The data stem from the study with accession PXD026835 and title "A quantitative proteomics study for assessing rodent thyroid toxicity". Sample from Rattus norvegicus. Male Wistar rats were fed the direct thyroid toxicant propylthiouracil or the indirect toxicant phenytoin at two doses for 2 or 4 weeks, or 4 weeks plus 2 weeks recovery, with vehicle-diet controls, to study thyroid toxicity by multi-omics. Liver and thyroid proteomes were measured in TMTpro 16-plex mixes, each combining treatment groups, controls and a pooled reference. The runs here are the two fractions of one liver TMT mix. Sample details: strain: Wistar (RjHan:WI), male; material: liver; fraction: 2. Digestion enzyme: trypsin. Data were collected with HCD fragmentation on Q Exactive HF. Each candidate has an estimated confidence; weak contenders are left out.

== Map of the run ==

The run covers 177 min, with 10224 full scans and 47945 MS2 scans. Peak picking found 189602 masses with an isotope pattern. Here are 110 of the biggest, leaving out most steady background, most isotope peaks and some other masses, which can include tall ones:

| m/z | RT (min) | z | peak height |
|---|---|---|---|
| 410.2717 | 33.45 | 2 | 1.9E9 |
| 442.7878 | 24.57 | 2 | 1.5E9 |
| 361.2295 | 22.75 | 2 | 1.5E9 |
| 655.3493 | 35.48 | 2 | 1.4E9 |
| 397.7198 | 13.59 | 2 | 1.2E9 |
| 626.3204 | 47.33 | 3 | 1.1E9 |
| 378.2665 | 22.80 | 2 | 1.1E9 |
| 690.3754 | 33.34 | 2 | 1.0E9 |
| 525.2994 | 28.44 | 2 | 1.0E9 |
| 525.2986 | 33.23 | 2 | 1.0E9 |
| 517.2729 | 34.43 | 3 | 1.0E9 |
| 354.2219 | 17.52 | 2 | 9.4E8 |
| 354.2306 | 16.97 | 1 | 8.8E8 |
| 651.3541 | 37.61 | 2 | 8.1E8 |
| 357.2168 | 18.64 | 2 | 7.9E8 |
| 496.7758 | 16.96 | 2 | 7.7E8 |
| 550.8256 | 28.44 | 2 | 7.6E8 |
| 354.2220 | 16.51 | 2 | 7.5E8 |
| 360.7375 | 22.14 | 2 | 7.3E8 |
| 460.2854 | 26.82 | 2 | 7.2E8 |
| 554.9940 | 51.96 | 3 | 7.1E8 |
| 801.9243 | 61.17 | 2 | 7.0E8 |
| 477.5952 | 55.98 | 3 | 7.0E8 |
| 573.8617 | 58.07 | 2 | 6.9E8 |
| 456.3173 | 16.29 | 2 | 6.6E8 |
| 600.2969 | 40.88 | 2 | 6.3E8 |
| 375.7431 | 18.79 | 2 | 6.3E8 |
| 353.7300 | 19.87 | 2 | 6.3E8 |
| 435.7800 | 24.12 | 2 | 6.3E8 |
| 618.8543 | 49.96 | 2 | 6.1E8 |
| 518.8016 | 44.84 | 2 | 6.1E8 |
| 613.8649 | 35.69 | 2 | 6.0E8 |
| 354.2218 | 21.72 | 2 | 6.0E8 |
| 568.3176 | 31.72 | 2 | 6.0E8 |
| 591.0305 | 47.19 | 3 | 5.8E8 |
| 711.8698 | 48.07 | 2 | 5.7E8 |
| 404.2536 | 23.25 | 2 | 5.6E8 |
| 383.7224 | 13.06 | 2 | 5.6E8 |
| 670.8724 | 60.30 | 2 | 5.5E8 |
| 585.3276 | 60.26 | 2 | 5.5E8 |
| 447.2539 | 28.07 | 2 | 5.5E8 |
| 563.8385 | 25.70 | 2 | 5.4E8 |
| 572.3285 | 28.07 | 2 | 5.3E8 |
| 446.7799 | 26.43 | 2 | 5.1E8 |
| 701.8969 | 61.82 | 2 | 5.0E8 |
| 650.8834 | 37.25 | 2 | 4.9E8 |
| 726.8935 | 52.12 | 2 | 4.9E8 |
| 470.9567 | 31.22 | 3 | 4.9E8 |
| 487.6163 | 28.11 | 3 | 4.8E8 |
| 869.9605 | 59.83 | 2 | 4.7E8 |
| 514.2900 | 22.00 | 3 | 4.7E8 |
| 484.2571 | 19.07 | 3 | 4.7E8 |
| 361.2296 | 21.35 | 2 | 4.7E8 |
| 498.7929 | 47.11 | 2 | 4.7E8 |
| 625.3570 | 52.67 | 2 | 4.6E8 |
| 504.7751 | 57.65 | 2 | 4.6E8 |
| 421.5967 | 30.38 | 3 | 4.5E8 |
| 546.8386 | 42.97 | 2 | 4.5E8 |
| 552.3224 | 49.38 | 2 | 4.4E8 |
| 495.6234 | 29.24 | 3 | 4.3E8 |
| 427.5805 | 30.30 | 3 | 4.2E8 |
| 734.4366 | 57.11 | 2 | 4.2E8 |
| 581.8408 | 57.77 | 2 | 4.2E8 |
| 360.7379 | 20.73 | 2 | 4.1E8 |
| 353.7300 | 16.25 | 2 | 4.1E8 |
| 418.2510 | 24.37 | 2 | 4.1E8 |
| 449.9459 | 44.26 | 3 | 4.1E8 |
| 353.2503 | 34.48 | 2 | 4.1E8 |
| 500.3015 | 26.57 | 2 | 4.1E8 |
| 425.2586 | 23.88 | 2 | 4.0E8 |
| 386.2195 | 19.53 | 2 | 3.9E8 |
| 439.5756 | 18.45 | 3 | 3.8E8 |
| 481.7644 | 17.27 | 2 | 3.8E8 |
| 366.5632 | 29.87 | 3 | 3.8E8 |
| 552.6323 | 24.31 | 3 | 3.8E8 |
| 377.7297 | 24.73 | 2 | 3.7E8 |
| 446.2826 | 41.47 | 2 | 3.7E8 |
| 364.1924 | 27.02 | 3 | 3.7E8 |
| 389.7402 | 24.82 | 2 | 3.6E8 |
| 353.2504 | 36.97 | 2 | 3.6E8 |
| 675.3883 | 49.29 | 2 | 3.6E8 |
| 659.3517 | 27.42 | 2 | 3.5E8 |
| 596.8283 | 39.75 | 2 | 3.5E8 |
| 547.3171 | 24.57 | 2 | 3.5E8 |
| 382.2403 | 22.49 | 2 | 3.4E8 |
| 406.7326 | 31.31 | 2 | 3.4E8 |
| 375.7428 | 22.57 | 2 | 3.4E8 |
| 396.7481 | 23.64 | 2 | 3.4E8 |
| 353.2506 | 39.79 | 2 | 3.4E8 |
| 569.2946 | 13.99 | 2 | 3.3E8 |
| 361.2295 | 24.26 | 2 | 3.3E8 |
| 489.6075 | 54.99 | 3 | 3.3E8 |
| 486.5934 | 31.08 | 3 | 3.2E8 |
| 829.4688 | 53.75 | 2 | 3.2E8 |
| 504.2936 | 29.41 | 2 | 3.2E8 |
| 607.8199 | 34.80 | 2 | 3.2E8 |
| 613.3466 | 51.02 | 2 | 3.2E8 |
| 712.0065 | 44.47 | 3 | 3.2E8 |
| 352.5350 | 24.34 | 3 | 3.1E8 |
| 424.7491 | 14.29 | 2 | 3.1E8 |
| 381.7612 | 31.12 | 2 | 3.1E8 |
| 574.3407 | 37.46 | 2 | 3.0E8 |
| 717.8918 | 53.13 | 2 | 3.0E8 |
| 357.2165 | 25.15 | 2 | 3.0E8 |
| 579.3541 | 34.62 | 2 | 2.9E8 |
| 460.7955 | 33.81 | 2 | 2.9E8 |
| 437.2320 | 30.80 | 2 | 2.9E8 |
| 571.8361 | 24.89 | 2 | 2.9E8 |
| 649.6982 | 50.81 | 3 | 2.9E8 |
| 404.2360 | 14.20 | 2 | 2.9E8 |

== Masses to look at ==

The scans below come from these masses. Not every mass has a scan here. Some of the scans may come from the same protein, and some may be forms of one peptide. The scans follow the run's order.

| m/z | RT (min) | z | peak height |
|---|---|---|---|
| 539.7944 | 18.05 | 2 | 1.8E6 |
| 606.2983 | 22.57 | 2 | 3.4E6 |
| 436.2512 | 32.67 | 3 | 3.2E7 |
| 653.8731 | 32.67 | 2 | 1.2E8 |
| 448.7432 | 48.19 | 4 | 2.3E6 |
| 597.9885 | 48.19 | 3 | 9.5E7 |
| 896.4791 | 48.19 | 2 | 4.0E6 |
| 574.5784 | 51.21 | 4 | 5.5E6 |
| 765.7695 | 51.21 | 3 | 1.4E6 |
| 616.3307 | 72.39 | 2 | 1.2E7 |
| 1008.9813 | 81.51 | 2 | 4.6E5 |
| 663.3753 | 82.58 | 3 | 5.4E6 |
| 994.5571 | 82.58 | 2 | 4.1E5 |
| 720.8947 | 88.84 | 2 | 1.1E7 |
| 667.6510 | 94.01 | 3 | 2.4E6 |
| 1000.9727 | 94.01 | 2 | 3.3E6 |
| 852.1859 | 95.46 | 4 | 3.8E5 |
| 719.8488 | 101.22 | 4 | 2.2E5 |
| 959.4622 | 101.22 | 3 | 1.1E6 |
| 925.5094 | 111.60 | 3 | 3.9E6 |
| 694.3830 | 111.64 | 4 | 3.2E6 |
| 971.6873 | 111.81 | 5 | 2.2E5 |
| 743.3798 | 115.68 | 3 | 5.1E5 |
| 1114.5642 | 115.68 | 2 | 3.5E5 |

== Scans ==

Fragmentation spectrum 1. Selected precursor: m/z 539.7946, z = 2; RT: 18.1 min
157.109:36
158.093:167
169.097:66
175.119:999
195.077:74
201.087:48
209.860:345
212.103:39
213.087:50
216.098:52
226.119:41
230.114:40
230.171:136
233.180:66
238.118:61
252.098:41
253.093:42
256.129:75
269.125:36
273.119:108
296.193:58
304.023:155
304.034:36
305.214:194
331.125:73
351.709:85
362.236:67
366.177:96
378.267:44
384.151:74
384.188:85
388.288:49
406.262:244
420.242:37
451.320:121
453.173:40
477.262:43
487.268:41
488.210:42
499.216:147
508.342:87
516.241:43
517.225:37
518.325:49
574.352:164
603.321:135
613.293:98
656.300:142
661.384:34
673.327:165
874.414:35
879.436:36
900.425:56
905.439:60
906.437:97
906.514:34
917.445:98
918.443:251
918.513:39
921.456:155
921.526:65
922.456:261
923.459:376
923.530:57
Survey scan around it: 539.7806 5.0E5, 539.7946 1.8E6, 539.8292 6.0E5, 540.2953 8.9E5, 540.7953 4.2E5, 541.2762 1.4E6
Peak annotations: 157.11: y1-H2O; 158.09: y1-NH3; 175.12: y1; 238.12: int PAS-H2O; 256.13: int PAS; 273.12: y2-NH3; 305.21: whole tag; 331.13: int SQD; 378.27: a1; 384.19: int PASQ; 406.26: b1; 488.21: y4-NH3; 499.22: int PASQD; 574.35: b3; 656.30: y6-NH3; 661.38: b4; 673.33: y6
Interpretation: (+304.21)-TPASQDR (fairly high)
Source protein: Cell division cycle 5-like protein (Cdc5l, O08837)

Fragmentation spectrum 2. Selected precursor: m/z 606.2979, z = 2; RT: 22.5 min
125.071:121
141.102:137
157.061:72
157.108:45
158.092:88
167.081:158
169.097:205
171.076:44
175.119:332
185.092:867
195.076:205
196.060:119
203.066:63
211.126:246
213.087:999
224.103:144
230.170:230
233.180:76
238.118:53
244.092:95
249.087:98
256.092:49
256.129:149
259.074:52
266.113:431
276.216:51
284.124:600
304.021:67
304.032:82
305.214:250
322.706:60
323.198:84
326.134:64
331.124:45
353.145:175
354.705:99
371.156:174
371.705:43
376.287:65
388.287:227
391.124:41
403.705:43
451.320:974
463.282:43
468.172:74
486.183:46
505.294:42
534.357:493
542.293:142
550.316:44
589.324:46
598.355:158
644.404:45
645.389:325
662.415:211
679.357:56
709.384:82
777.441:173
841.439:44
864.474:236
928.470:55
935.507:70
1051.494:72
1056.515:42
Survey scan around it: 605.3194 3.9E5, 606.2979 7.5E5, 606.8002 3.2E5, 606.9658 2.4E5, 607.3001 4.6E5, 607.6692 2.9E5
Peak annotations: nothing assigned
Interpretation: unknown

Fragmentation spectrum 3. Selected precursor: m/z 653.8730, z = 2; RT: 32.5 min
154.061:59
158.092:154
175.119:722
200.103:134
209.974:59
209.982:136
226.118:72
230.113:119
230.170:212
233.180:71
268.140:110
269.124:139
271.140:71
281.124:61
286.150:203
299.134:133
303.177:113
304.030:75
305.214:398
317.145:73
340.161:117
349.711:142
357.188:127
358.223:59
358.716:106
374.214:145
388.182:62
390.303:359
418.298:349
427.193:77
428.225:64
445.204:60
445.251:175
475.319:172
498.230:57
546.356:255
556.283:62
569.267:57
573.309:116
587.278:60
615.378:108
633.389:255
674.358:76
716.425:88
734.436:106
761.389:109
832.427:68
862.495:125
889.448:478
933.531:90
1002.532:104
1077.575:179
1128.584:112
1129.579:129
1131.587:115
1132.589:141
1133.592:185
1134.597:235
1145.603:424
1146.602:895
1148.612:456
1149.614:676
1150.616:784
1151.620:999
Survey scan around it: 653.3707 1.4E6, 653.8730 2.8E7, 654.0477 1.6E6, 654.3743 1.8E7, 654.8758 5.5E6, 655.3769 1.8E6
Peak annotations: 158.09: y1-NH3; 175.12: y1; 271.14: int QAA; 286.15: y2-NH3; 299.13: int STQ-H2O; 303.18: y2; 305.21: whole tag; 317.15: int STQ; 357.19: y3-NH3; 374.21: y3; 388.18: int ASTQ; 390.30: a1; 418.30: b1; 428.23: y4-NH3; 445.25: y4; 475.32: b2; 546.36: b3; 556.28: y5-NH3; 573.31: y5; 615.38: b4-H2O; 633.39: b4; 674.36: y6; 716.43: b5-H2O; 734.44: b5; 761.39: y7; 832.43: y8; 862.50: b6; 889.45: y9; 933.53: b7
Interpretation: (+304.21)-IGASTQAAQR (high)
Source protein: Carboxylesterase 1D (Ces1d, P16303)

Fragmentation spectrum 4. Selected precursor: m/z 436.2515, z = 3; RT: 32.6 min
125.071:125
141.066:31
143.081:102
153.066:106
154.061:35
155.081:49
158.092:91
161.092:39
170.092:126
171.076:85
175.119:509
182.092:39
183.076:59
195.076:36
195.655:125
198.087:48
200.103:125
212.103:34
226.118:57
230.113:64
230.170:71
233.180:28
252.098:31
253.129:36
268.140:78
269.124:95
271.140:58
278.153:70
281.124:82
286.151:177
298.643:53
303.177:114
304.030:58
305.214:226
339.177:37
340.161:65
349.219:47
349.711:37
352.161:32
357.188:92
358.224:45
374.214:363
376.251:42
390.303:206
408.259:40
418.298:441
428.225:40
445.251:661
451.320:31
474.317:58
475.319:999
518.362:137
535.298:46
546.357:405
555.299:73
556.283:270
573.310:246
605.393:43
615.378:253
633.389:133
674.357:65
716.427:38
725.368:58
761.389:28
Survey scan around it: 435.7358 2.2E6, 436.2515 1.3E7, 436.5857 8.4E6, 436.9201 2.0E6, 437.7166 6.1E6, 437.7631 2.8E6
The same neutral mass as scan 3, in a different charge state and at about the same time. Shared peaks include scan 3's b4, y1, y2, y3, y4, y5, y6 and y7.
Peak annotations: 143.08: int AA; 158.09: y1-NH3; 175.12: y1; 200.10: int QA; 212.10: int TQ-H2O; 230.11: int TQ; 271.14: int QAA; 286.15: y2-NH3; 303.18: y2; 305.21: whole tag; 357.19: y3-NH3; 374.21: y3; 390.30: a1; 418.30: b1; 428.23: y4-NH3; 445.25: y4; 475.32: b2; 518.36: a3; 546.36: b3; 556.28: y5-NH3; 573.31: y5; 605.39: a4; 615.38: b4-H2O; 633.39: b4; 674.36: y6; 716.43: b5-H2O; 761.39: y7
Interpretation: (+304.21)-IGASTQAAQR (high)
Source protein: Carboxylesterase 1D (Ces1d, P16303)

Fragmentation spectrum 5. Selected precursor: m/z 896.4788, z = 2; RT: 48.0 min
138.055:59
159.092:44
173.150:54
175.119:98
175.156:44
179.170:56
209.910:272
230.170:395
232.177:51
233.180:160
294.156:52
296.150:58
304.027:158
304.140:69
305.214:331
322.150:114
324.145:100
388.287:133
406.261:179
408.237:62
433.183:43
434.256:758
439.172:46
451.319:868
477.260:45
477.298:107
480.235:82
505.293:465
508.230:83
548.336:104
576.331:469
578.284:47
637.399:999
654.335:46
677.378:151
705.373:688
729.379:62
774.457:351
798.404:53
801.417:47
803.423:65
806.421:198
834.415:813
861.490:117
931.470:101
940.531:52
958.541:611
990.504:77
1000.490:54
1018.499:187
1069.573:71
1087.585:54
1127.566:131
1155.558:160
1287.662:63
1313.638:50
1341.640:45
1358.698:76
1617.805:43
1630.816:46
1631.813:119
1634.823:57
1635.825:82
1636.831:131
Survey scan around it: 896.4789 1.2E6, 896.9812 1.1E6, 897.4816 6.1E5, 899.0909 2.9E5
Peak annotations: 159.09: imm. W; 296.15: int HW-CO; 304.14: int PSH-H2O; 305.21: whole tag; 322.15: int PSH; 324.15: int HW; 406.26: a1; 434.26: b1; 451.32: y1; 477.30: a2; 505.29: b2; 508.23: int PSHW; 548.34: a3; 576.33: b3; 578.28: b8(2+); 637.40: y2; 677.38: a4; 705.37: b4; 774.46: y3; 806.42: a5; 834.42: b5; 861.49: y4; 931.47: b6; 940.53: y5-H2O; 958.54: y5; 990.50: a7; 1000.49: b7-H2O; 1018.50: b7; 1069.57: y6-H2O; 1087.59: y6; 1127.57: a8; 1155.56: b8; 1287.66: y8; 1313.64: a9; 1341.64: b9; 1358.70: y9
Interpretation: (+304.21)-EAAEEPSHWK(+304.21) (high)
Source protein: Carboxylesterase 1D (Ces1d, P16303)

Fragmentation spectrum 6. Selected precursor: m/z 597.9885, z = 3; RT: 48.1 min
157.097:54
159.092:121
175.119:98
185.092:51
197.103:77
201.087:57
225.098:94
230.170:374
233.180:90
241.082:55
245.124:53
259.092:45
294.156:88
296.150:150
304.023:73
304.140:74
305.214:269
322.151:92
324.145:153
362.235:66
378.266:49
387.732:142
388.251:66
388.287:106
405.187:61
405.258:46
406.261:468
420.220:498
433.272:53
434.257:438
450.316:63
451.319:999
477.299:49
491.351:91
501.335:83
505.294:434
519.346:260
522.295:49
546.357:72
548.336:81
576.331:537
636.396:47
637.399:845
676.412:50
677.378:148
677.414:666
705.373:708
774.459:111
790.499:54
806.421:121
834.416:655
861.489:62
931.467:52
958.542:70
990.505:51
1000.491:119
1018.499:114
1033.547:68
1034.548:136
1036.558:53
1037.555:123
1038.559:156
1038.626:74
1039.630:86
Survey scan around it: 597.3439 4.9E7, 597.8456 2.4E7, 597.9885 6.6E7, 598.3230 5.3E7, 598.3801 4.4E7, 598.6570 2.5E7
The same neutral mass as scan 5, at another charge and at about the same time. Recurring here: that scan's b5, b6, b7, y1, y2, y3, y4 and y5.
Peak annotations: 157.10: int PS-CO; 159.09: imm. W; 185.09: int PS; 197.10: int SH-CO; 201.09: int AE; 225.10: int SH; 241.08: int EE-H2O; 259.09: int EE; 296.15: int HW-CO; 304.14: int PSH-H2O; 305.21: whole tag; 322.15: int PSH; 324.15: int HW; 387.73: y3(2+); 406.26: a1; 434.26: b1; 451.32: y1; 477.30: a2; 505.29: b2; 548.34: a3; 576.33: b3; 637.40: y2; 677.38: a4; 705.37: b4; 774.46: y3; 806.42: a5; 834.42: b5; 861.49: y4; 931.47: b6; 958.54: y5; 990.51: a7; 1000.49: b7-H2O; 1018.50: b7
Interpretation: (+304.21)-EAAEEPSHWK(+304.21) (high)
Source protein: Carboxylesterase 1D (Ces1d, P16303)

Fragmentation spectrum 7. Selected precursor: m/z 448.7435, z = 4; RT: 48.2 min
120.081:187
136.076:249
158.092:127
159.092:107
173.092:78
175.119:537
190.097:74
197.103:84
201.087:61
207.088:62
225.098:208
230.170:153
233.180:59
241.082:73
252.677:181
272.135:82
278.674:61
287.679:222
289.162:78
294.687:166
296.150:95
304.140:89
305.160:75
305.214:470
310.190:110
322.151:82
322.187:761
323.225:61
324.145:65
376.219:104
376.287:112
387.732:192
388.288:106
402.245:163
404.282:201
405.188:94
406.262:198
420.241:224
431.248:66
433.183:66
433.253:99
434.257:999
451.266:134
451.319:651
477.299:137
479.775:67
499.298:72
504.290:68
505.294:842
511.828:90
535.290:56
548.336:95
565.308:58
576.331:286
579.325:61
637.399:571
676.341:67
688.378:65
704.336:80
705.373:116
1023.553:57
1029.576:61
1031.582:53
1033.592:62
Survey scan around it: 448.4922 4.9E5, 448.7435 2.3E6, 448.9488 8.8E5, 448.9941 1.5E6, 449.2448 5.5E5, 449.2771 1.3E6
The same neutral mass as scan 6, at another charge and at about the same time. The peaks in common include scan 6's b1, b2, b3, b4, y1, y2 and y3(2+).
Peak annotations: 159.09: imm. W; 304.14: int PSH-H2O; 305.21: whole tag; 322.15: int PSH; 387.73: y3(2+); 406.26: a1; 431.25: y4(2+); 434.26: b1; 451.32: y1; 477.30: a2; 479.78: y5(2+); 505.29: b2; 535.29: y6-H2O(2+); 548.34: a3; 576.33: b3; 637.40: y2; 705.37: b4
Interpretation: (+304.21)-EAAEEPSHWK(+304.21) (high)
Source protein: Carboxylesterase 1D (Ces1d, P16303)

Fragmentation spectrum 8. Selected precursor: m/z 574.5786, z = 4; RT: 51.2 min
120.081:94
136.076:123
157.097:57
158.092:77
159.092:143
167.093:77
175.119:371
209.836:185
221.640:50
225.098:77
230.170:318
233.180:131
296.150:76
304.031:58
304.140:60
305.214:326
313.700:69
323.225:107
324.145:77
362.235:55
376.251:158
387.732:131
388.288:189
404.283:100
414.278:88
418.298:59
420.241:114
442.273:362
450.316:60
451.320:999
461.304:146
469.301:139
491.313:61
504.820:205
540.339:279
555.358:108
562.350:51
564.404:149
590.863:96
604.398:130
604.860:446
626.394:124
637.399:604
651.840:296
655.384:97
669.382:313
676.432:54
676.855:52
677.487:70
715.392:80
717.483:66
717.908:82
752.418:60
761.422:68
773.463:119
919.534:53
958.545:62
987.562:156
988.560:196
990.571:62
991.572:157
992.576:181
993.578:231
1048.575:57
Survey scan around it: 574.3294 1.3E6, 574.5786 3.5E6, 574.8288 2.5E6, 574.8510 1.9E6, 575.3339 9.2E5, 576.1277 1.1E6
Compared with scan 7, the neutral mass is about 503.34 Da heavier. The peaks in common include that scan's y1, y2 and y3(2+).
Peak annotations: 159.09: imm. W; 305.21: whole tag; 376.25: b1; 387.73: y3(2+); 451.32: y1; 469.30: b3(2+); 504.82: b4(2+); 540.34: b5(2+); 604.86: b6(2+); 637.40: y2; 669.38: b7(2+); 717.91: b8(2+); 752.42: b9-H2O(2+); 761.42: b9(2+); 958.55: y5
Interpretation: (+304.21)-AK(+304.21)EAAEEPSHWK(+304.21) (high)
Source protein: Carboxylesterase 1D (Ces1d, P16303)

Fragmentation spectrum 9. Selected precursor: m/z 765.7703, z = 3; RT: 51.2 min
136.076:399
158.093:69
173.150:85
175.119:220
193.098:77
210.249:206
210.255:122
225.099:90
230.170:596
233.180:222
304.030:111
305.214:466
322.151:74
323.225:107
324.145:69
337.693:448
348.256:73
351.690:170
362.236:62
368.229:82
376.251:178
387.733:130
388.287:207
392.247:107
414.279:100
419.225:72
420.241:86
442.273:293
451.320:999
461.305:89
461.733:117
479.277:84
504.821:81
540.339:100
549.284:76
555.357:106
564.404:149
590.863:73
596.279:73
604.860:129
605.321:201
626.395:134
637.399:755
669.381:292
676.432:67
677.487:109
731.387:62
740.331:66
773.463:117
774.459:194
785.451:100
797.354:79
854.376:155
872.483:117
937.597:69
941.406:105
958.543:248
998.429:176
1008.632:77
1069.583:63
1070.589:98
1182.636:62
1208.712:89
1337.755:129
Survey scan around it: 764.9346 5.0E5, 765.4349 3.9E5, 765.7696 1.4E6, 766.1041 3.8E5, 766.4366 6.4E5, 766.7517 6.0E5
The same neutral mass as scan 8, at another charge and at about the same time. The peaks in common include scan 8's b4(2+), b5(2+), b6(2+), b7(2+), y1, y2, y3(2+) and y5.
Peak annotations: 305.21: whole tag; 322.15: int PSH; 348.26: a1; 376.25: b1; 387.73: y3(2+); 451.32: y1; 504.82: b4(2+); 540.34: b5(2+); 604.86: b6(2+); 637.40: y2; 669.38: b7(2+); 774.46: y3; 937.60: b3; 958.54: y5; 1008.63: b4; 1069.58: y6-H2O; 1208.71: b6; 1337.76: b7
Interpretation: (+304.21)-AK(+304.21)EAAEEPSHWK(+304.21) (high)
Source protein: Carboxylesterase 1D (Ces1d, P16303)

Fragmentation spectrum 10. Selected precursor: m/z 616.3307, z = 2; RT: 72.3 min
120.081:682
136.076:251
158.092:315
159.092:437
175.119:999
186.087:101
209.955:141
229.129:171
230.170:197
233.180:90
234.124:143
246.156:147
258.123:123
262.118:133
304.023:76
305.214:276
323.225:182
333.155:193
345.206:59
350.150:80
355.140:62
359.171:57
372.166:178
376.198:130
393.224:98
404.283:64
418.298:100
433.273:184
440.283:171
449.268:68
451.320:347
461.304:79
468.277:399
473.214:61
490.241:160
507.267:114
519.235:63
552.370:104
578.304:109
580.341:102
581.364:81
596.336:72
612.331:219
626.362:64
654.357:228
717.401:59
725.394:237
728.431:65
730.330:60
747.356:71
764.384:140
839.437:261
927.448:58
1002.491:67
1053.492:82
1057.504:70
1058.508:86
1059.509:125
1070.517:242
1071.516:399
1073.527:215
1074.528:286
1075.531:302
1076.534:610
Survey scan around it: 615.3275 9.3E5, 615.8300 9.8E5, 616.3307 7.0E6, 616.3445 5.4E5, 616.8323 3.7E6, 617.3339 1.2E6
Peak annotations: 120.08: imm. F; 136.08: imm. Y; 158.09: y1-NH3; 159.09: imm. W; 175.12: y1; 186.09: int AN; 229.13: y2-NH3; 234.12: int NF-CO; 246.16: y2; 258.12: int WA; 262.12: int NF; 305.21: whole tag; 333.16: int ANF; 372.17: int WAN; 376.20: y3-NH3; 393.22: y3; 440.28: a1; 468.28: b1; 490.24: y4-NH3; 507.27: y4; 519.24: int WANF; 578.30: y5; 626.36: a2; 654.36: b2; 725.39: b3; 747.36: y6-NH3; 764.38: y6; 839.44: b4
Interpretation: (+304.21)-YWANFAR (high)
Source protein: Carboxylesterase 1D (Ces1d, P16303) (or a close relative)

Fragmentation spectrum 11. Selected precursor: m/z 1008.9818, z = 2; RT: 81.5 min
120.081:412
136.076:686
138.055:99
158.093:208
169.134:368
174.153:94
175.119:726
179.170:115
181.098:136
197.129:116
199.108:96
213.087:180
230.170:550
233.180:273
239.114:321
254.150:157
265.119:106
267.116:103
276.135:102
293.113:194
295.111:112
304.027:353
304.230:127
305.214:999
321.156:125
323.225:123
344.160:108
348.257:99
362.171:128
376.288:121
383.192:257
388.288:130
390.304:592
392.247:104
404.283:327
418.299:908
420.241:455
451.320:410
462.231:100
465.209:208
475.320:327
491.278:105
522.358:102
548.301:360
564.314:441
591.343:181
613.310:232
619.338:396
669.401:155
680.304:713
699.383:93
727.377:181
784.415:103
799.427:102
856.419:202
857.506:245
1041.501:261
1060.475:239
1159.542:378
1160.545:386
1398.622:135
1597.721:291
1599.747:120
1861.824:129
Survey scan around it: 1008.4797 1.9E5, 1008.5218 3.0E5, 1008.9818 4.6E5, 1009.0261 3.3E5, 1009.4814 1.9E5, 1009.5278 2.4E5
Peak annotations: 120.08: imm. F; 136.08: imm. Y; 158.09: y1-NH3; 175.12: y1; 305.21: whole tag; 321.16: y2-NH3; 344.16: int PTY-H2O; 362.17: int PTY; 392.25: a1; 420.24: b1; 491.28: b2; 548.30: b3; 591.34: a4; 613.31: y4; 619.34: b4; 799.43: b6-H2O
Interpretation: (+304.21)-DAGAPTYMYEFQYR as its M+1 isotope (medium)

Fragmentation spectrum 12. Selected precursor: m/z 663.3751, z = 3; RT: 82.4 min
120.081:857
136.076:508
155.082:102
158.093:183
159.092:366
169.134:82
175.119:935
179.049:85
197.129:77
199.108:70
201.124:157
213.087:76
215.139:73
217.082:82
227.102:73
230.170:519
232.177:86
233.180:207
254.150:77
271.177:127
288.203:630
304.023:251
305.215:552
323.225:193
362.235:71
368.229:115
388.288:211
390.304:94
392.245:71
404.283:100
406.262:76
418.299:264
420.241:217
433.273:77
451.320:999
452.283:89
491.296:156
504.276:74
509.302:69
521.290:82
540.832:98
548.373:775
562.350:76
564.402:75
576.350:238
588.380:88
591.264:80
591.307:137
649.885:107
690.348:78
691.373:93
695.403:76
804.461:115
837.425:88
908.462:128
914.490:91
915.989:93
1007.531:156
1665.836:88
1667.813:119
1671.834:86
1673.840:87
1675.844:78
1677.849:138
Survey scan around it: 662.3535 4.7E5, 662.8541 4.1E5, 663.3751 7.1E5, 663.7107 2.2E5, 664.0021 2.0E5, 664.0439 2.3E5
Peak annotations: 120.08: imm. F; 158.09: y1-NH3; 159.09: imm. W; 175.12: y1; 271.18: y2-NH3; 288.20: y2; 305.22: whole tag; 392.25: a1; 420.24: b1; 491.30: b3(2+); 504.28: y4; 540.83: b4(2+); 576.35: b5(2+); 649.89: b6(2+); 837.43: y6; 908.46: y7; 1007.53: y8
Interpretation: (+304.21)-DK(+304.21)EVAFWSELR (high)
Source protein: Carboxylesterase 1D (Ces1d, P16303)

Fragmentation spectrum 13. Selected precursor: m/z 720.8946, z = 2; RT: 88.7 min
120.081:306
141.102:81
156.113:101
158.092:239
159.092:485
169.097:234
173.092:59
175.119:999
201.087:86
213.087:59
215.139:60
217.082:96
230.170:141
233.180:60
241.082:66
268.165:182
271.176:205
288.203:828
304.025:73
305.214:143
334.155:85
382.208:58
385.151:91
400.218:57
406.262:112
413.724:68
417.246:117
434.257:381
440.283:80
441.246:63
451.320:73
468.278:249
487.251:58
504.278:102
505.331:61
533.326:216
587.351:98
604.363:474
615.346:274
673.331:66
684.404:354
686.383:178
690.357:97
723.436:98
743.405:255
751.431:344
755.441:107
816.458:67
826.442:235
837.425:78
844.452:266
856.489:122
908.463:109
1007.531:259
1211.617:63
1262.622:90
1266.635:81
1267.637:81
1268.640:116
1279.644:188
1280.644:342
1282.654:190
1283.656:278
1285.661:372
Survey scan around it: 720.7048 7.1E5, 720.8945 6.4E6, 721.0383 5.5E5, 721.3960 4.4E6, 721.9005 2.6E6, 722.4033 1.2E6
Relative to scan 12, the neutral mass is about 547.33 Da lighter. The peaks in common include that scan's y1, y2, y4, y6, y7 and y8.
Peak annotations: 120.08: imm. F; 158.09: y1-NH3; 159.09: imm. W; 175.12: y1; 217.08: int SE; 271.18: y2-NH3; 288.20: y2; 305.21: whole tag; 334.16: int FW; 400.22: y3-NH3; 406.26: a1; 417.25: y3; 434.26: b1; 487.25: y4-NH3; 504.28: y4; 505.33: a2; 533.33: b2; 604.36: b3; 673.33: y5-NH3; 690.36: y5; 723.44: a4; 751.43: b4; 837.43: y6; 908.46: y7; 1007.53: y8
Interpretation: (+304.21)-EVAFWSELR (high)
Source protein: Carboxylesterase 1D (Ces1d, P16303)
Likely interfering peptide: (+304.21)-YFAGTMAEETAPAVLER, charge 3, m/z 720.70; its peaks: 587.35: y5; 615.35: b2; 684.40: y6; 686.38: b3; 743.41: b4; 755.44: y7; 844.45: b5; 856.49: y8

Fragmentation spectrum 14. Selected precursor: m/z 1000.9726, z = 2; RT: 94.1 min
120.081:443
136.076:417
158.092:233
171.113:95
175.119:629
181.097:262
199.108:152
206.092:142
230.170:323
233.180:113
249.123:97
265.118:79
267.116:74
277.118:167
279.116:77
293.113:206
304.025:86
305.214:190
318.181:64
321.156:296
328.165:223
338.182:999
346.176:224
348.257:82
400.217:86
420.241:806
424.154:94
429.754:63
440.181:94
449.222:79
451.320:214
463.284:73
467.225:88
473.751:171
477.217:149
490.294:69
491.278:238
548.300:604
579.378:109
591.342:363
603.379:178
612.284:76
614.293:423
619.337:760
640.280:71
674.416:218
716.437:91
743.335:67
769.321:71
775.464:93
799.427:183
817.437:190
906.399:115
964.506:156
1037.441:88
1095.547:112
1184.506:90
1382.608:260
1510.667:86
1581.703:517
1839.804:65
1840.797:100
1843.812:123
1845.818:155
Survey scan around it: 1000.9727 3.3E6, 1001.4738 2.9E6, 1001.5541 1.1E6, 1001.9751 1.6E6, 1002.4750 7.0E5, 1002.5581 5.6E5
Peak annotations: 120.08: imm. F; 136.08: imm. Y; 158.09: y1-NH3; 171.11: int PT-CO; 175.12: y1; 181.10: int PT-H2O; 199.11: int PT; 249.12: int TF; 265.12: int YE-CO; 277.12: int EF; 279.12: int FM; 293.11: int YE; 305.21: whole tag; 321.16: y2-NH3; 328.17: int PTF-H2O; 338.18: y2; 346.18: int PTF; 420.24: b1; 424.15: int MYE; 440.18: int YEF; 463.28: a2; 467.23: y3; 477.22: int PTFM; 491.28: b2; 548.30: b3; 591.34: a4; 614.29: y4; 619.34: b4; 640.28: int PTFMY; 743.34: y5; 769.32: int PTFMYE; 799.43: b6-H2O; 817.44: b6; 906.40: y6; 964.51: b7; 1037.44: y7; 1095.55: b8; 1184.51: y8; 1382.61: y10; 1510.67: y12; 1581.70: y13
Interpretation: (+304.21)-DAGAPTFMYEFEYR (high)
Source protein: Carboxylesterase 1D (Ces1d, P16303)

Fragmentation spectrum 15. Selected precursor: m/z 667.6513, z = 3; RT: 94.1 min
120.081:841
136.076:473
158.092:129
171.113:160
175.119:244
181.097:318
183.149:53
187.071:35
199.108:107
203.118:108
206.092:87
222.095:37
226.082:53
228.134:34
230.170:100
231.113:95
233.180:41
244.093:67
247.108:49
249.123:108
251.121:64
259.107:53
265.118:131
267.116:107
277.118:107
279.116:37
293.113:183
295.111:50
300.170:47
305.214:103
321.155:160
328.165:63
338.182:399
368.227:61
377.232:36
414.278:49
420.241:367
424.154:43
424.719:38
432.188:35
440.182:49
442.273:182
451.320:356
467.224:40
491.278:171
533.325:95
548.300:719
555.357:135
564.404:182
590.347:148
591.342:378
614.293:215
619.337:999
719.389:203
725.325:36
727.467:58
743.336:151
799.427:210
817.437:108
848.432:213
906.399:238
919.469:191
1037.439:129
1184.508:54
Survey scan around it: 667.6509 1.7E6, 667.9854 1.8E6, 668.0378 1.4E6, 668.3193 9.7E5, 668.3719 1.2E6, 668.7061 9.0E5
The same neutral mass as scan 14, in a different charge state and at about the same time. The peaks in common include that scan's y1, y2, y3, y4, y5, y6, y7 and y8.
Peak annotations: 120.08: imm. F; 136.08: imm. Y; 158.09: y1-NH3; 171.11: int PT-CO; 175.12: y1; 181.10: int PT-H2O; 199.11: int PT; 231.11: int TF-H2O; 249.12: int TF; 251.12: int FM-CO; 259.11: int EF-H2O; 265.12: int YE-CO; 267.12: int MY-CO; 277.12: int EF; 279.12: int FM; 293.11: int YE; 295.11: int MY; 305.21: whole tag; 321.16: y2-NH3; 338.18: y2; 420.24: b1; 424.15: int MYE; 440.18: int YEF; 467.22: y3; 491.28: b2; 548.30: b3; 591.34: a4; 614.29: y4; 619.34: b4; 725.33: y5-H2O; 743.34: y5; 799.43: b6-H2O; 817.44: b6; 906.40: y6; 1037.44: y7; 1184.51: y8
Interpretation: (+304.21)-DAGAPTFMYEFEYR (high)
Source protein: Carboxylesterase 1D (Ces1d, P16303)

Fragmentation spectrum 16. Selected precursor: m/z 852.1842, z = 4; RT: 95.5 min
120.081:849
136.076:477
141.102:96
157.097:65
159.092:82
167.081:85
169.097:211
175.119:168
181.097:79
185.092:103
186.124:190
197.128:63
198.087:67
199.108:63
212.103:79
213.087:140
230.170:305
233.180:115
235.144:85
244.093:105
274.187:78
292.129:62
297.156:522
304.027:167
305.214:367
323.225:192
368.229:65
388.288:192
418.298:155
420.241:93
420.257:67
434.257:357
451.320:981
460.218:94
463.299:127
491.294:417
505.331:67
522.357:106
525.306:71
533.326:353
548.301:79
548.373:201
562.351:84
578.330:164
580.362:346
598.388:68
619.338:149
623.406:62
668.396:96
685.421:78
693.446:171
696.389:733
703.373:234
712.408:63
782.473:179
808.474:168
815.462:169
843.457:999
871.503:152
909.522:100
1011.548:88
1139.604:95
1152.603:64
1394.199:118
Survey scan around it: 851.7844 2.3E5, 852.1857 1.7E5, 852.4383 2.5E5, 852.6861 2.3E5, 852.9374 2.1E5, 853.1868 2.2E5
Relative to scan 15, this peptide measures about 1404.78 Da heavier. Recurring here: that scan's b1, b3 and b4.
Peak annotations: 120.08: imm. F; 136.08: imm. Y; 297.16: int AGAP; 305.21: whole tag; 420.24: b1; 451.32: y1; 548.30: b3; 548.37: y2; 619.34: b4; 712.41: y10(2+); 1394.20: y20(2+)
Interpretation: (+304.21)-DAGAPTFMYEFEYRPSFVSAMRPK(+304.21) (fairly high)
Source protein: Carboxylesterase 1D (Ces1d, P16303)

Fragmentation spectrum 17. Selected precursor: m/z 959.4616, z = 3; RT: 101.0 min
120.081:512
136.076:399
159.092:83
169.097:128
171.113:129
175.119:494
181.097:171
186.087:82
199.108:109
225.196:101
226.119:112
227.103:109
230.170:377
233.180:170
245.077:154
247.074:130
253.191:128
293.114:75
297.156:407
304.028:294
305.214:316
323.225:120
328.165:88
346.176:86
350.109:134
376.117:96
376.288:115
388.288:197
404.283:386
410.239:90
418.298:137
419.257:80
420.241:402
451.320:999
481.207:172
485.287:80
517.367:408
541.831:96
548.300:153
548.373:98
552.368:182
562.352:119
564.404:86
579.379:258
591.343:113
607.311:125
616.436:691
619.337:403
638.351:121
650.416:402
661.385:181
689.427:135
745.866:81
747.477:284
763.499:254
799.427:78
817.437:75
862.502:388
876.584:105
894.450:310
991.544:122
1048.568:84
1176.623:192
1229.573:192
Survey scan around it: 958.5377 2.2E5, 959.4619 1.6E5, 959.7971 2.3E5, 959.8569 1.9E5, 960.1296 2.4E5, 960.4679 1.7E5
Against scan 16, this peptide measures about 529.34 Da lighter. The peaks in common include that scan's b1, b3 and b4.
Peak annotations: 120.08: imm. F; 136.08: imm. Y; 175.12: y1; 226.12: int GAP; 297.16: int AGAP; 305.21: whole tag; 328.17: int PTF-H2O; 346.18: int PTF; 420.24: b1; 548.30: b3; 591.34: a4; 607.31: y10(2+); 619.34: b4; 799.43: b6-H2O; 817.44: b6; 894.45: y8
Interpretation: (+304.21)-DAGAPTFMYEFEYRPSFVSAMR (fairly high)
Source protein: Carboxylesterase 1D (Ces1d, P16303)

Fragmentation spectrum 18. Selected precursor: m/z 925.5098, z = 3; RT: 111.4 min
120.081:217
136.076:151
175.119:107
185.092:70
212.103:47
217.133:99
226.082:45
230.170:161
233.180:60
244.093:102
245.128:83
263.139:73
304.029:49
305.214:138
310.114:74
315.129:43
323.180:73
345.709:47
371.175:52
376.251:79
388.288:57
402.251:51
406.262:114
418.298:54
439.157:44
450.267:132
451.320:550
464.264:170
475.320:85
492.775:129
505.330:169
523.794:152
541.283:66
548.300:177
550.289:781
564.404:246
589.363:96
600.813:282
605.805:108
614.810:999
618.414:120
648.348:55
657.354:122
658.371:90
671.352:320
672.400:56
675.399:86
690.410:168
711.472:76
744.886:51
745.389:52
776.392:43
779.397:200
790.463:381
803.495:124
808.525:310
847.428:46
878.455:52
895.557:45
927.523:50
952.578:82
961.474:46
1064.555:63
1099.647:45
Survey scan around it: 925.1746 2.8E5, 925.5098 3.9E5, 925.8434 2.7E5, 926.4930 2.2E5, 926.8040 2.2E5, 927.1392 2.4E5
Peak annotations: 120.08: imm. F; 185.09: int SP; 217.13: int PF-CO; 245.13: int PF; 305.21: whole tag; 310.11: int GDH; 406.26: b1; 439.16: int HGDE; 451.32: y1; 464.26: b6(2+); 492.78: b7(2+); 505.33: b2; 541.28: b8-H2O(2+); 550.29: b8(2+); 564.40: y2; 605.81: b9-H2O(2+); 614.81: b9(2+); 618.41: b3; 671.35: b10(2+); 711.47: y3; 744.89: b11(2+); 745.39: b11(2+) isotope; 779.40: b12-H2O(2+); 790.46: b5; 808.53: y4; 895.56: y5; 927.52: b6; 952.58: y6; 1099.65: y7
Interpretation: (+304.21)-TVIGDHGDELFSVFGSPFLK(+304.21) as its M+1 isotope (low); else (+304.21)-TVIGDHGDEIFSVFGSPFLK(+304.21) as its M+1 isotope (low)
Leucine and isoleucine cannot be told apart here.
Source protein: Carboxylesterase 1D (Ces1d, P16303)

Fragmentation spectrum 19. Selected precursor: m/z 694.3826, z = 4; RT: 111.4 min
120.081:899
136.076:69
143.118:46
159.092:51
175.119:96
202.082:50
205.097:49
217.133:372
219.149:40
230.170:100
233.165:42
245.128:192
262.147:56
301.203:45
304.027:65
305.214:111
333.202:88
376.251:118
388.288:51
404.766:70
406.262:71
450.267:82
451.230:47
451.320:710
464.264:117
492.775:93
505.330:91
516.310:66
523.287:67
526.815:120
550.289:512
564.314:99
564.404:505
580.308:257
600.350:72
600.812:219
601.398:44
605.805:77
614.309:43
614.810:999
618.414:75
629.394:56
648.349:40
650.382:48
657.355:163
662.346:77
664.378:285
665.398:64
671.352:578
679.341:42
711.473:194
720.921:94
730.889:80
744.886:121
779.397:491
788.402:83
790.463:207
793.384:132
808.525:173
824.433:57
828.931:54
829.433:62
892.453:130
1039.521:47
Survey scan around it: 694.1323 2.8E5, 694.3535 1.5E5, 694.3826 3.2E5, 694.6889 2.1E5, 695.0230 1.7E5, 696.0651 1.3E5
Peak annotations: 120.08: imm. F; 205.10: int FG; 217.13: int PF-CO; 245.13: int PF; 305.21: whole tag; 404.77: y4(2+); 406.26: b1; 451.32: y1; 464.26: b6(2+); 492.78: b7(2+); 505.33: b2; 550.29: b8(2+); 564.40: y2; 605.81: b9-H2O(2+); 614.81: b9(2+); 618.41: b3; 662.35: b10-H2O(2+); 671.35: b10(2+); 711.47: y3; 744.89: b11(2+); 779.40: b12-H2O(2+); 788.40: b12(2+); 790.46: b5; 808.53: y4; 828.93: b13-H2O(2+); 829.43: b13-H2O(2+) isotope
Interpretation: (+304.21)-TVIGDHGDELFSVFGSPFLK(+304.21) as its M+1 isotope (low); else (+304.21)-TVIGDHGDEIFSVFGSPFLK(+304.21) as its M+1 isotope (low)
Leucine and isoleucine cannot be told apart here.
Source protein: Carboxylesterase 1D (Ces1d, P16303)

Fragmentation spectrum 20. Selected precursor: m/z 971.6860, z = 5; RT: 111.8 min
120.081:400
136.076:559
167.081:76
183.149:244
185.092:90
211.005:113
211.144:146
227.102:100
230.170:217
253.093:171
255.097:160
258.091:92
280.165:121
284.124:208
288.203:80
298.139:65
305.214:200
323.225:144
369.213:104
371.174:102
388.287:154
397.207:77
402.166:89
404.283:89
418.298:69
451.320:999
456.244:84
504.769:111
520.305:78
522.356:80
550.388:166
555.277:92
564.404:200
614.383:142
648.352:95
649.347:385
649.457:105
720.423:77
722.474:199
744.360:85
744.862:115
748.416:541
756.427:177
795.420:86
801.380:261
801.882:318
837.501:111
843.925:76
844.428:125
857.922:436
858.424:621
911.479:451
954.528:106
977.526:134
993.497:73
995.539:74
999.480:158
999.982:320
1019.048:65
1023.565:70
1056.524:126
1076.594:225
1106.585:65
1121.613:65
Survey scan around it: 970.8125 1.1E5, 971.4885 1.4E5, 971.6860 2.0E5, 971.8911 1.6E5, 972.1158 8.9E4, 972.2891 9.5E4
Peak annotations: 120.08: imm. F; 136.08: imm. Y; 305.21: whole tag; 451.32: y1; 520.31: b2; 564.40: y2; 649.35: b3; 720.42: a4; 722.47: y4; 748.42: b4; 837.50: y5; 911.48: b5; 1023.57: y7; 1121.61: b7
Interpretation: (+304.21)-NTEVYPILSSALHDPQYFDHPDTFNPEHFLDADGTLK(+304.21) as its M+2 isotope (medium); else (+304.21)-NTEVYPILSSALHDPQYFDHPDTFN(+0.98)PEHFLDADGTLK(+304.21) as its M+1 isotope (very low); else (+304.21)-NTEVYPILSSALHDPQ(+0.98)YFDHPDTFNPEHFLDADGTLK(+304.21) as its M+1 isotope (very low)
The 1 Da shift has two readings: isotope or deamidation.
Source protein: Cytochrome P450 2B2 (Cyp2b2, P04167)

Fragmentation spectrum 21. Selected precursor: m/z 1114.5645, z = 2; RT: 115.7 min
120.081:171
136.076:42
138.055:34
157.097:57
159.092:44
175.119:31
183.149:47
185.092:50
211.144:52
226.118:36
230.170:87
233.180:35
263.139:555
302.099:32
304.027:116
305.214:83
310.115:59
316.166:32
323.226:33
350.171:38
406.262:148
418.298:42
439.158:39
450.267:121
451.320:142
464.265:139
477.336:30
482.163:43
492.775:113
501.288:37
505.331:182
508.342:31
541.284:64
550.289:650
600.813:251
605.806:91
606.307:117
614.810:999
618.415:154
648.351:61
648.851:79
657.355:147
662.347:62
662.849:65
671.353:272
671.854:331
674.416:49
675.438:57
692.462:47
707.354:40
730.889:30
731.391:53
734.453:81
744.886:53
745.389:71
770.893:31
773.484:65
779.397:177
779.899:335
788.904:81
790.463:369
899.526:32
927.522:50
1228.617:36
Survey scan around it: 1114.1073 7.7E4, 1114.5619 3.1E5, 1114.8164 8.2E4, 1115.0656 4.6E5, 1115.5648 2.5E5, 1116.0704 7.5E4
Peak annotations: 120.08: imm. F; 157.10: int SP-CO; 185.09: int SP; 263.14: y2; 302.10: int GDE; 305.21: whole tag; 310.12: int GDH; 350.17: y3; 406.26: b1; 439.16: int HGDE; 477.34: a2; 505.33: b2; 605.81: b9-H2O(2+); 606.31: b9-H2O(2+) isotope; 614.81: b9(2+); 618.42: b3; 662.35: b10-H2O(2+); 662.85: b10-H2O(2+) isotope; 671.35: b10(2+); 671.85: b10(2+) isotope; 675.44: b4; 744.89: b11(2+); 745.39: b11(2+) isotope; 779.40: b12-H2O(2+); 790.46: b5; 899.53: a6; 927.52: b6; 1228.62: b9
Interpretation: (+304.21)-TVIGDHGDELFSVFGSPF (low); else (+304.21)-TVIGDHGDEIFSVFGSPF (low)
Leucine and isoleucine cannot be told apart here.
Source protein: Carboxylesterase 1D (Ces1d, P16303)

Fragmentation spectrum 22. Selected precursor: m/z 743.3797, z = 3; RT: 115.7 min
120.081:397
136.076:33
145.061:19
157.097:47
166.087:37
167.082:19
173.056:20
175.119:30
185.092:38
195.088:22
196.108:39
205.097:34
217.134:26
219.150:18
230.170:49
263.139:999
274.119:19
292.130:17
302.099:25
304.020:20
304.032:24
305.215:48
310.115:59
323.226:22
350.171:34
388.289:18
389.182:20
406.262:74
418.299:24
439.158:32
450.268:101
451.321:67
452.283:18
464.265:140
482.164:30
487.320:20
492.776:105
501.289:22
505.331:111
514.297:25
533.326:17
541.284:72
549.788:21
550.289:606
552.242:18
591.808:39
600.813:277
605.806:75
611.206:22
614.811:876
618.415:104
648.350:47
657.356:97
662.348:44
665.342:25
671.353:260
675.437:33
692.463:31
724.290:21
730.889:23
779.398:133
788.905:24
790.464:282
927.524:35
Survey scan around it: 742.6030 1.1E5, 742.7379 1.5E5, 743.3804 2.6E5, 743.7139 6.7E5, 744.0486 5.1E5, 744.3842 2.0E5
Peak annotations: 120.08: imm. F; 145.06: int GS; 157.10: int SP-CO; 166.09: y1; 167.08: int SP-H2O; 173.06: int GD; 185.09: int SP; 195.09: int HG; 205.10: int FG; 263.14: y2; 274.12: int FGS-H2O; 292.13: int FGS; 302.10: int GDE; 305.22: whole tag; 310.12: int GDH; 350.17: y3; 389.18: y4-H2O; 406.26: b1; 439.16: int HGDE; 464.27: b6(2+); 487.32: b2-H2O; 492.78: b7(2+); 505.33: b2; 541.28: b8-H2O(2+); 550.29: b8(2+); 605.81: b9-H2O(2+); 614.81: b9(2+); 618.42: b3; 662.35: b10-H2O(2+); 671.35: b10(2+); 675.44: b4; 779.40: b12-H2O(2+); 790.46: b5; 927.52: b6
Interpretation: (+304.21)-TVIGDHGDELFSVFGSPF (low); else (+304.21)-TVIGDHGDEIFSVFGSPF (low)
Leucine and isoleucine cannot be told apart here.
Source protein: Carboxylesterase 1D (Ces1d, P16303)

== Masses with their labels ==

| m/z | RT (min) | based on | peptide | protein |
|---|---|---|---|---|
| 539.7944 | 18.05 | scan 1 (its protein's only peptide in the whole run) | (+304.21)-TPASQDR | Cdc5l (rests on one peptide) |
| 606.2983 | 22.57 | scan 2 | unlabelled | - |
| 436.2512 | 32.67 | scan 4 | (+304.21)-IGASTQAAQR | Ces1d |
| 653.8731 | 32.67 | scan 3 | (+304.21)-IGASTQAAQR | Ces1d |
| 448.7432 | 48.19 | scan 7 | (+304.21)-EAAEEPSHWK(+304.21) | Ces1d |
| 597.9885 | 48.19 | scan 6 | (+304.21)-EAAEEPSHWK(+304.21) | Ces1d |
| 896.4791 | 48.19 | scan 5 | (+304.21)-EAAEEPSHWK(+304.21) | Ces1d |
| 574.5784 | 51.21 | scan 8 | (+304.21)-AK(+304.21)EAAEEPSHWK(+304.21) | Ces1d |
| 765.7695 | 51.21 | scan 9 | (+304.21)-AK(+304.21)EAAEEPSHWK(+304.21) | Ces1d |
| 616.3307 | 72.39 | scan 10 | (+304.21)-YWANFAR | Ces1d (or a close relative) |
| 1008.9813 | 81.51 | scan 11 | (+304.21)-DAGAPTYMYEFQYR as its M+1 isotope (uncertain) | - |
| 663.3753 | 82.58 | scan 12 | (+304.21)-DK(+304.21)EVAFWSELR | Ces1d |
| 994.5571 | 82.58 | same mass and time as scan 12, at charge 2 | (+304.21)-DK(+304.21)EVAFWSELR | Ces1d |
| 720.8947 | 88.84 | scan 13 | (+304.21)-EVAFWSELR | Ces1d |
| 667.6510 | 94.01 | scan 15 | (+304.21)-DAGAPTFMYEFEYR | Ces1d |
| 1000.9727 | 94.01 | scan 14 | (+304.21)-DAGAPTFMYEFEYR | Ces1d |
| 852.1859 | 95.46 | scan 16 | (+304.21)-DAGAPTFMYEFEYRPSFVSAMRPK(+304.21) | Ces1d |
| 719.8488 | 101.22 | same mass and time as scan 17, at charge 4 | (+304.21)-DAGAPTFMYEFEYRPSFVSAMR | Ces1d |
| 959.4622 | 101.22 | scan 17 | (+304.21)-DAGAPTFMYEFEYRPSFVSAMR | Ces1d |
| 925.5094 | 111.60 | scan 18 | (+304.21)-TVIGDHGDELFSVFGSPFLK(+304.21) as its M+1 isotope (I or L uncertain) | Ces1d |
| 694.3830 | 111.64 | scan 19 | (+304.21)-TVIGDHGDELFSVFGSPFLK(+304.21) as its M+1 isotope (I or L uncertain) | Ces1d |
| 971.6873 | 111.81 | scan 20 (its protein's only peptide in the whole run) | (+304.21)-NTEVYPILSSALHDPQYFDHPDTFNPEHFLDADGTLK(+304.21) as its M+2 isotope (uncertain) | Cyp2b2 (rests on one peptide) |
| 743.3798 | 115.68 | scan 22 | (+304.21)-TVIGDHGDELFSVFGSPF (I or L uncertain) | Ces1d |
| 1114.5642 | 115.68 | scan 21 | (+304.21)-TVIGDHGDELFSVFGSPF (I or L uncertain) | Ces1d |

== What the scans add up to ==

- Scans 3, 4, 5, 6, 7, 8, 9, 10, 12, 13, 14, 15, 16, 17, 18, 19, 21 and 22: 11 peptides of Carboxylesterase 1D (Ces1d, P16303). These scans cover residues 437-480, 497-503, 527-536 and 539-561 of its 565 residues. 1 of the peptides could also come from a close relative.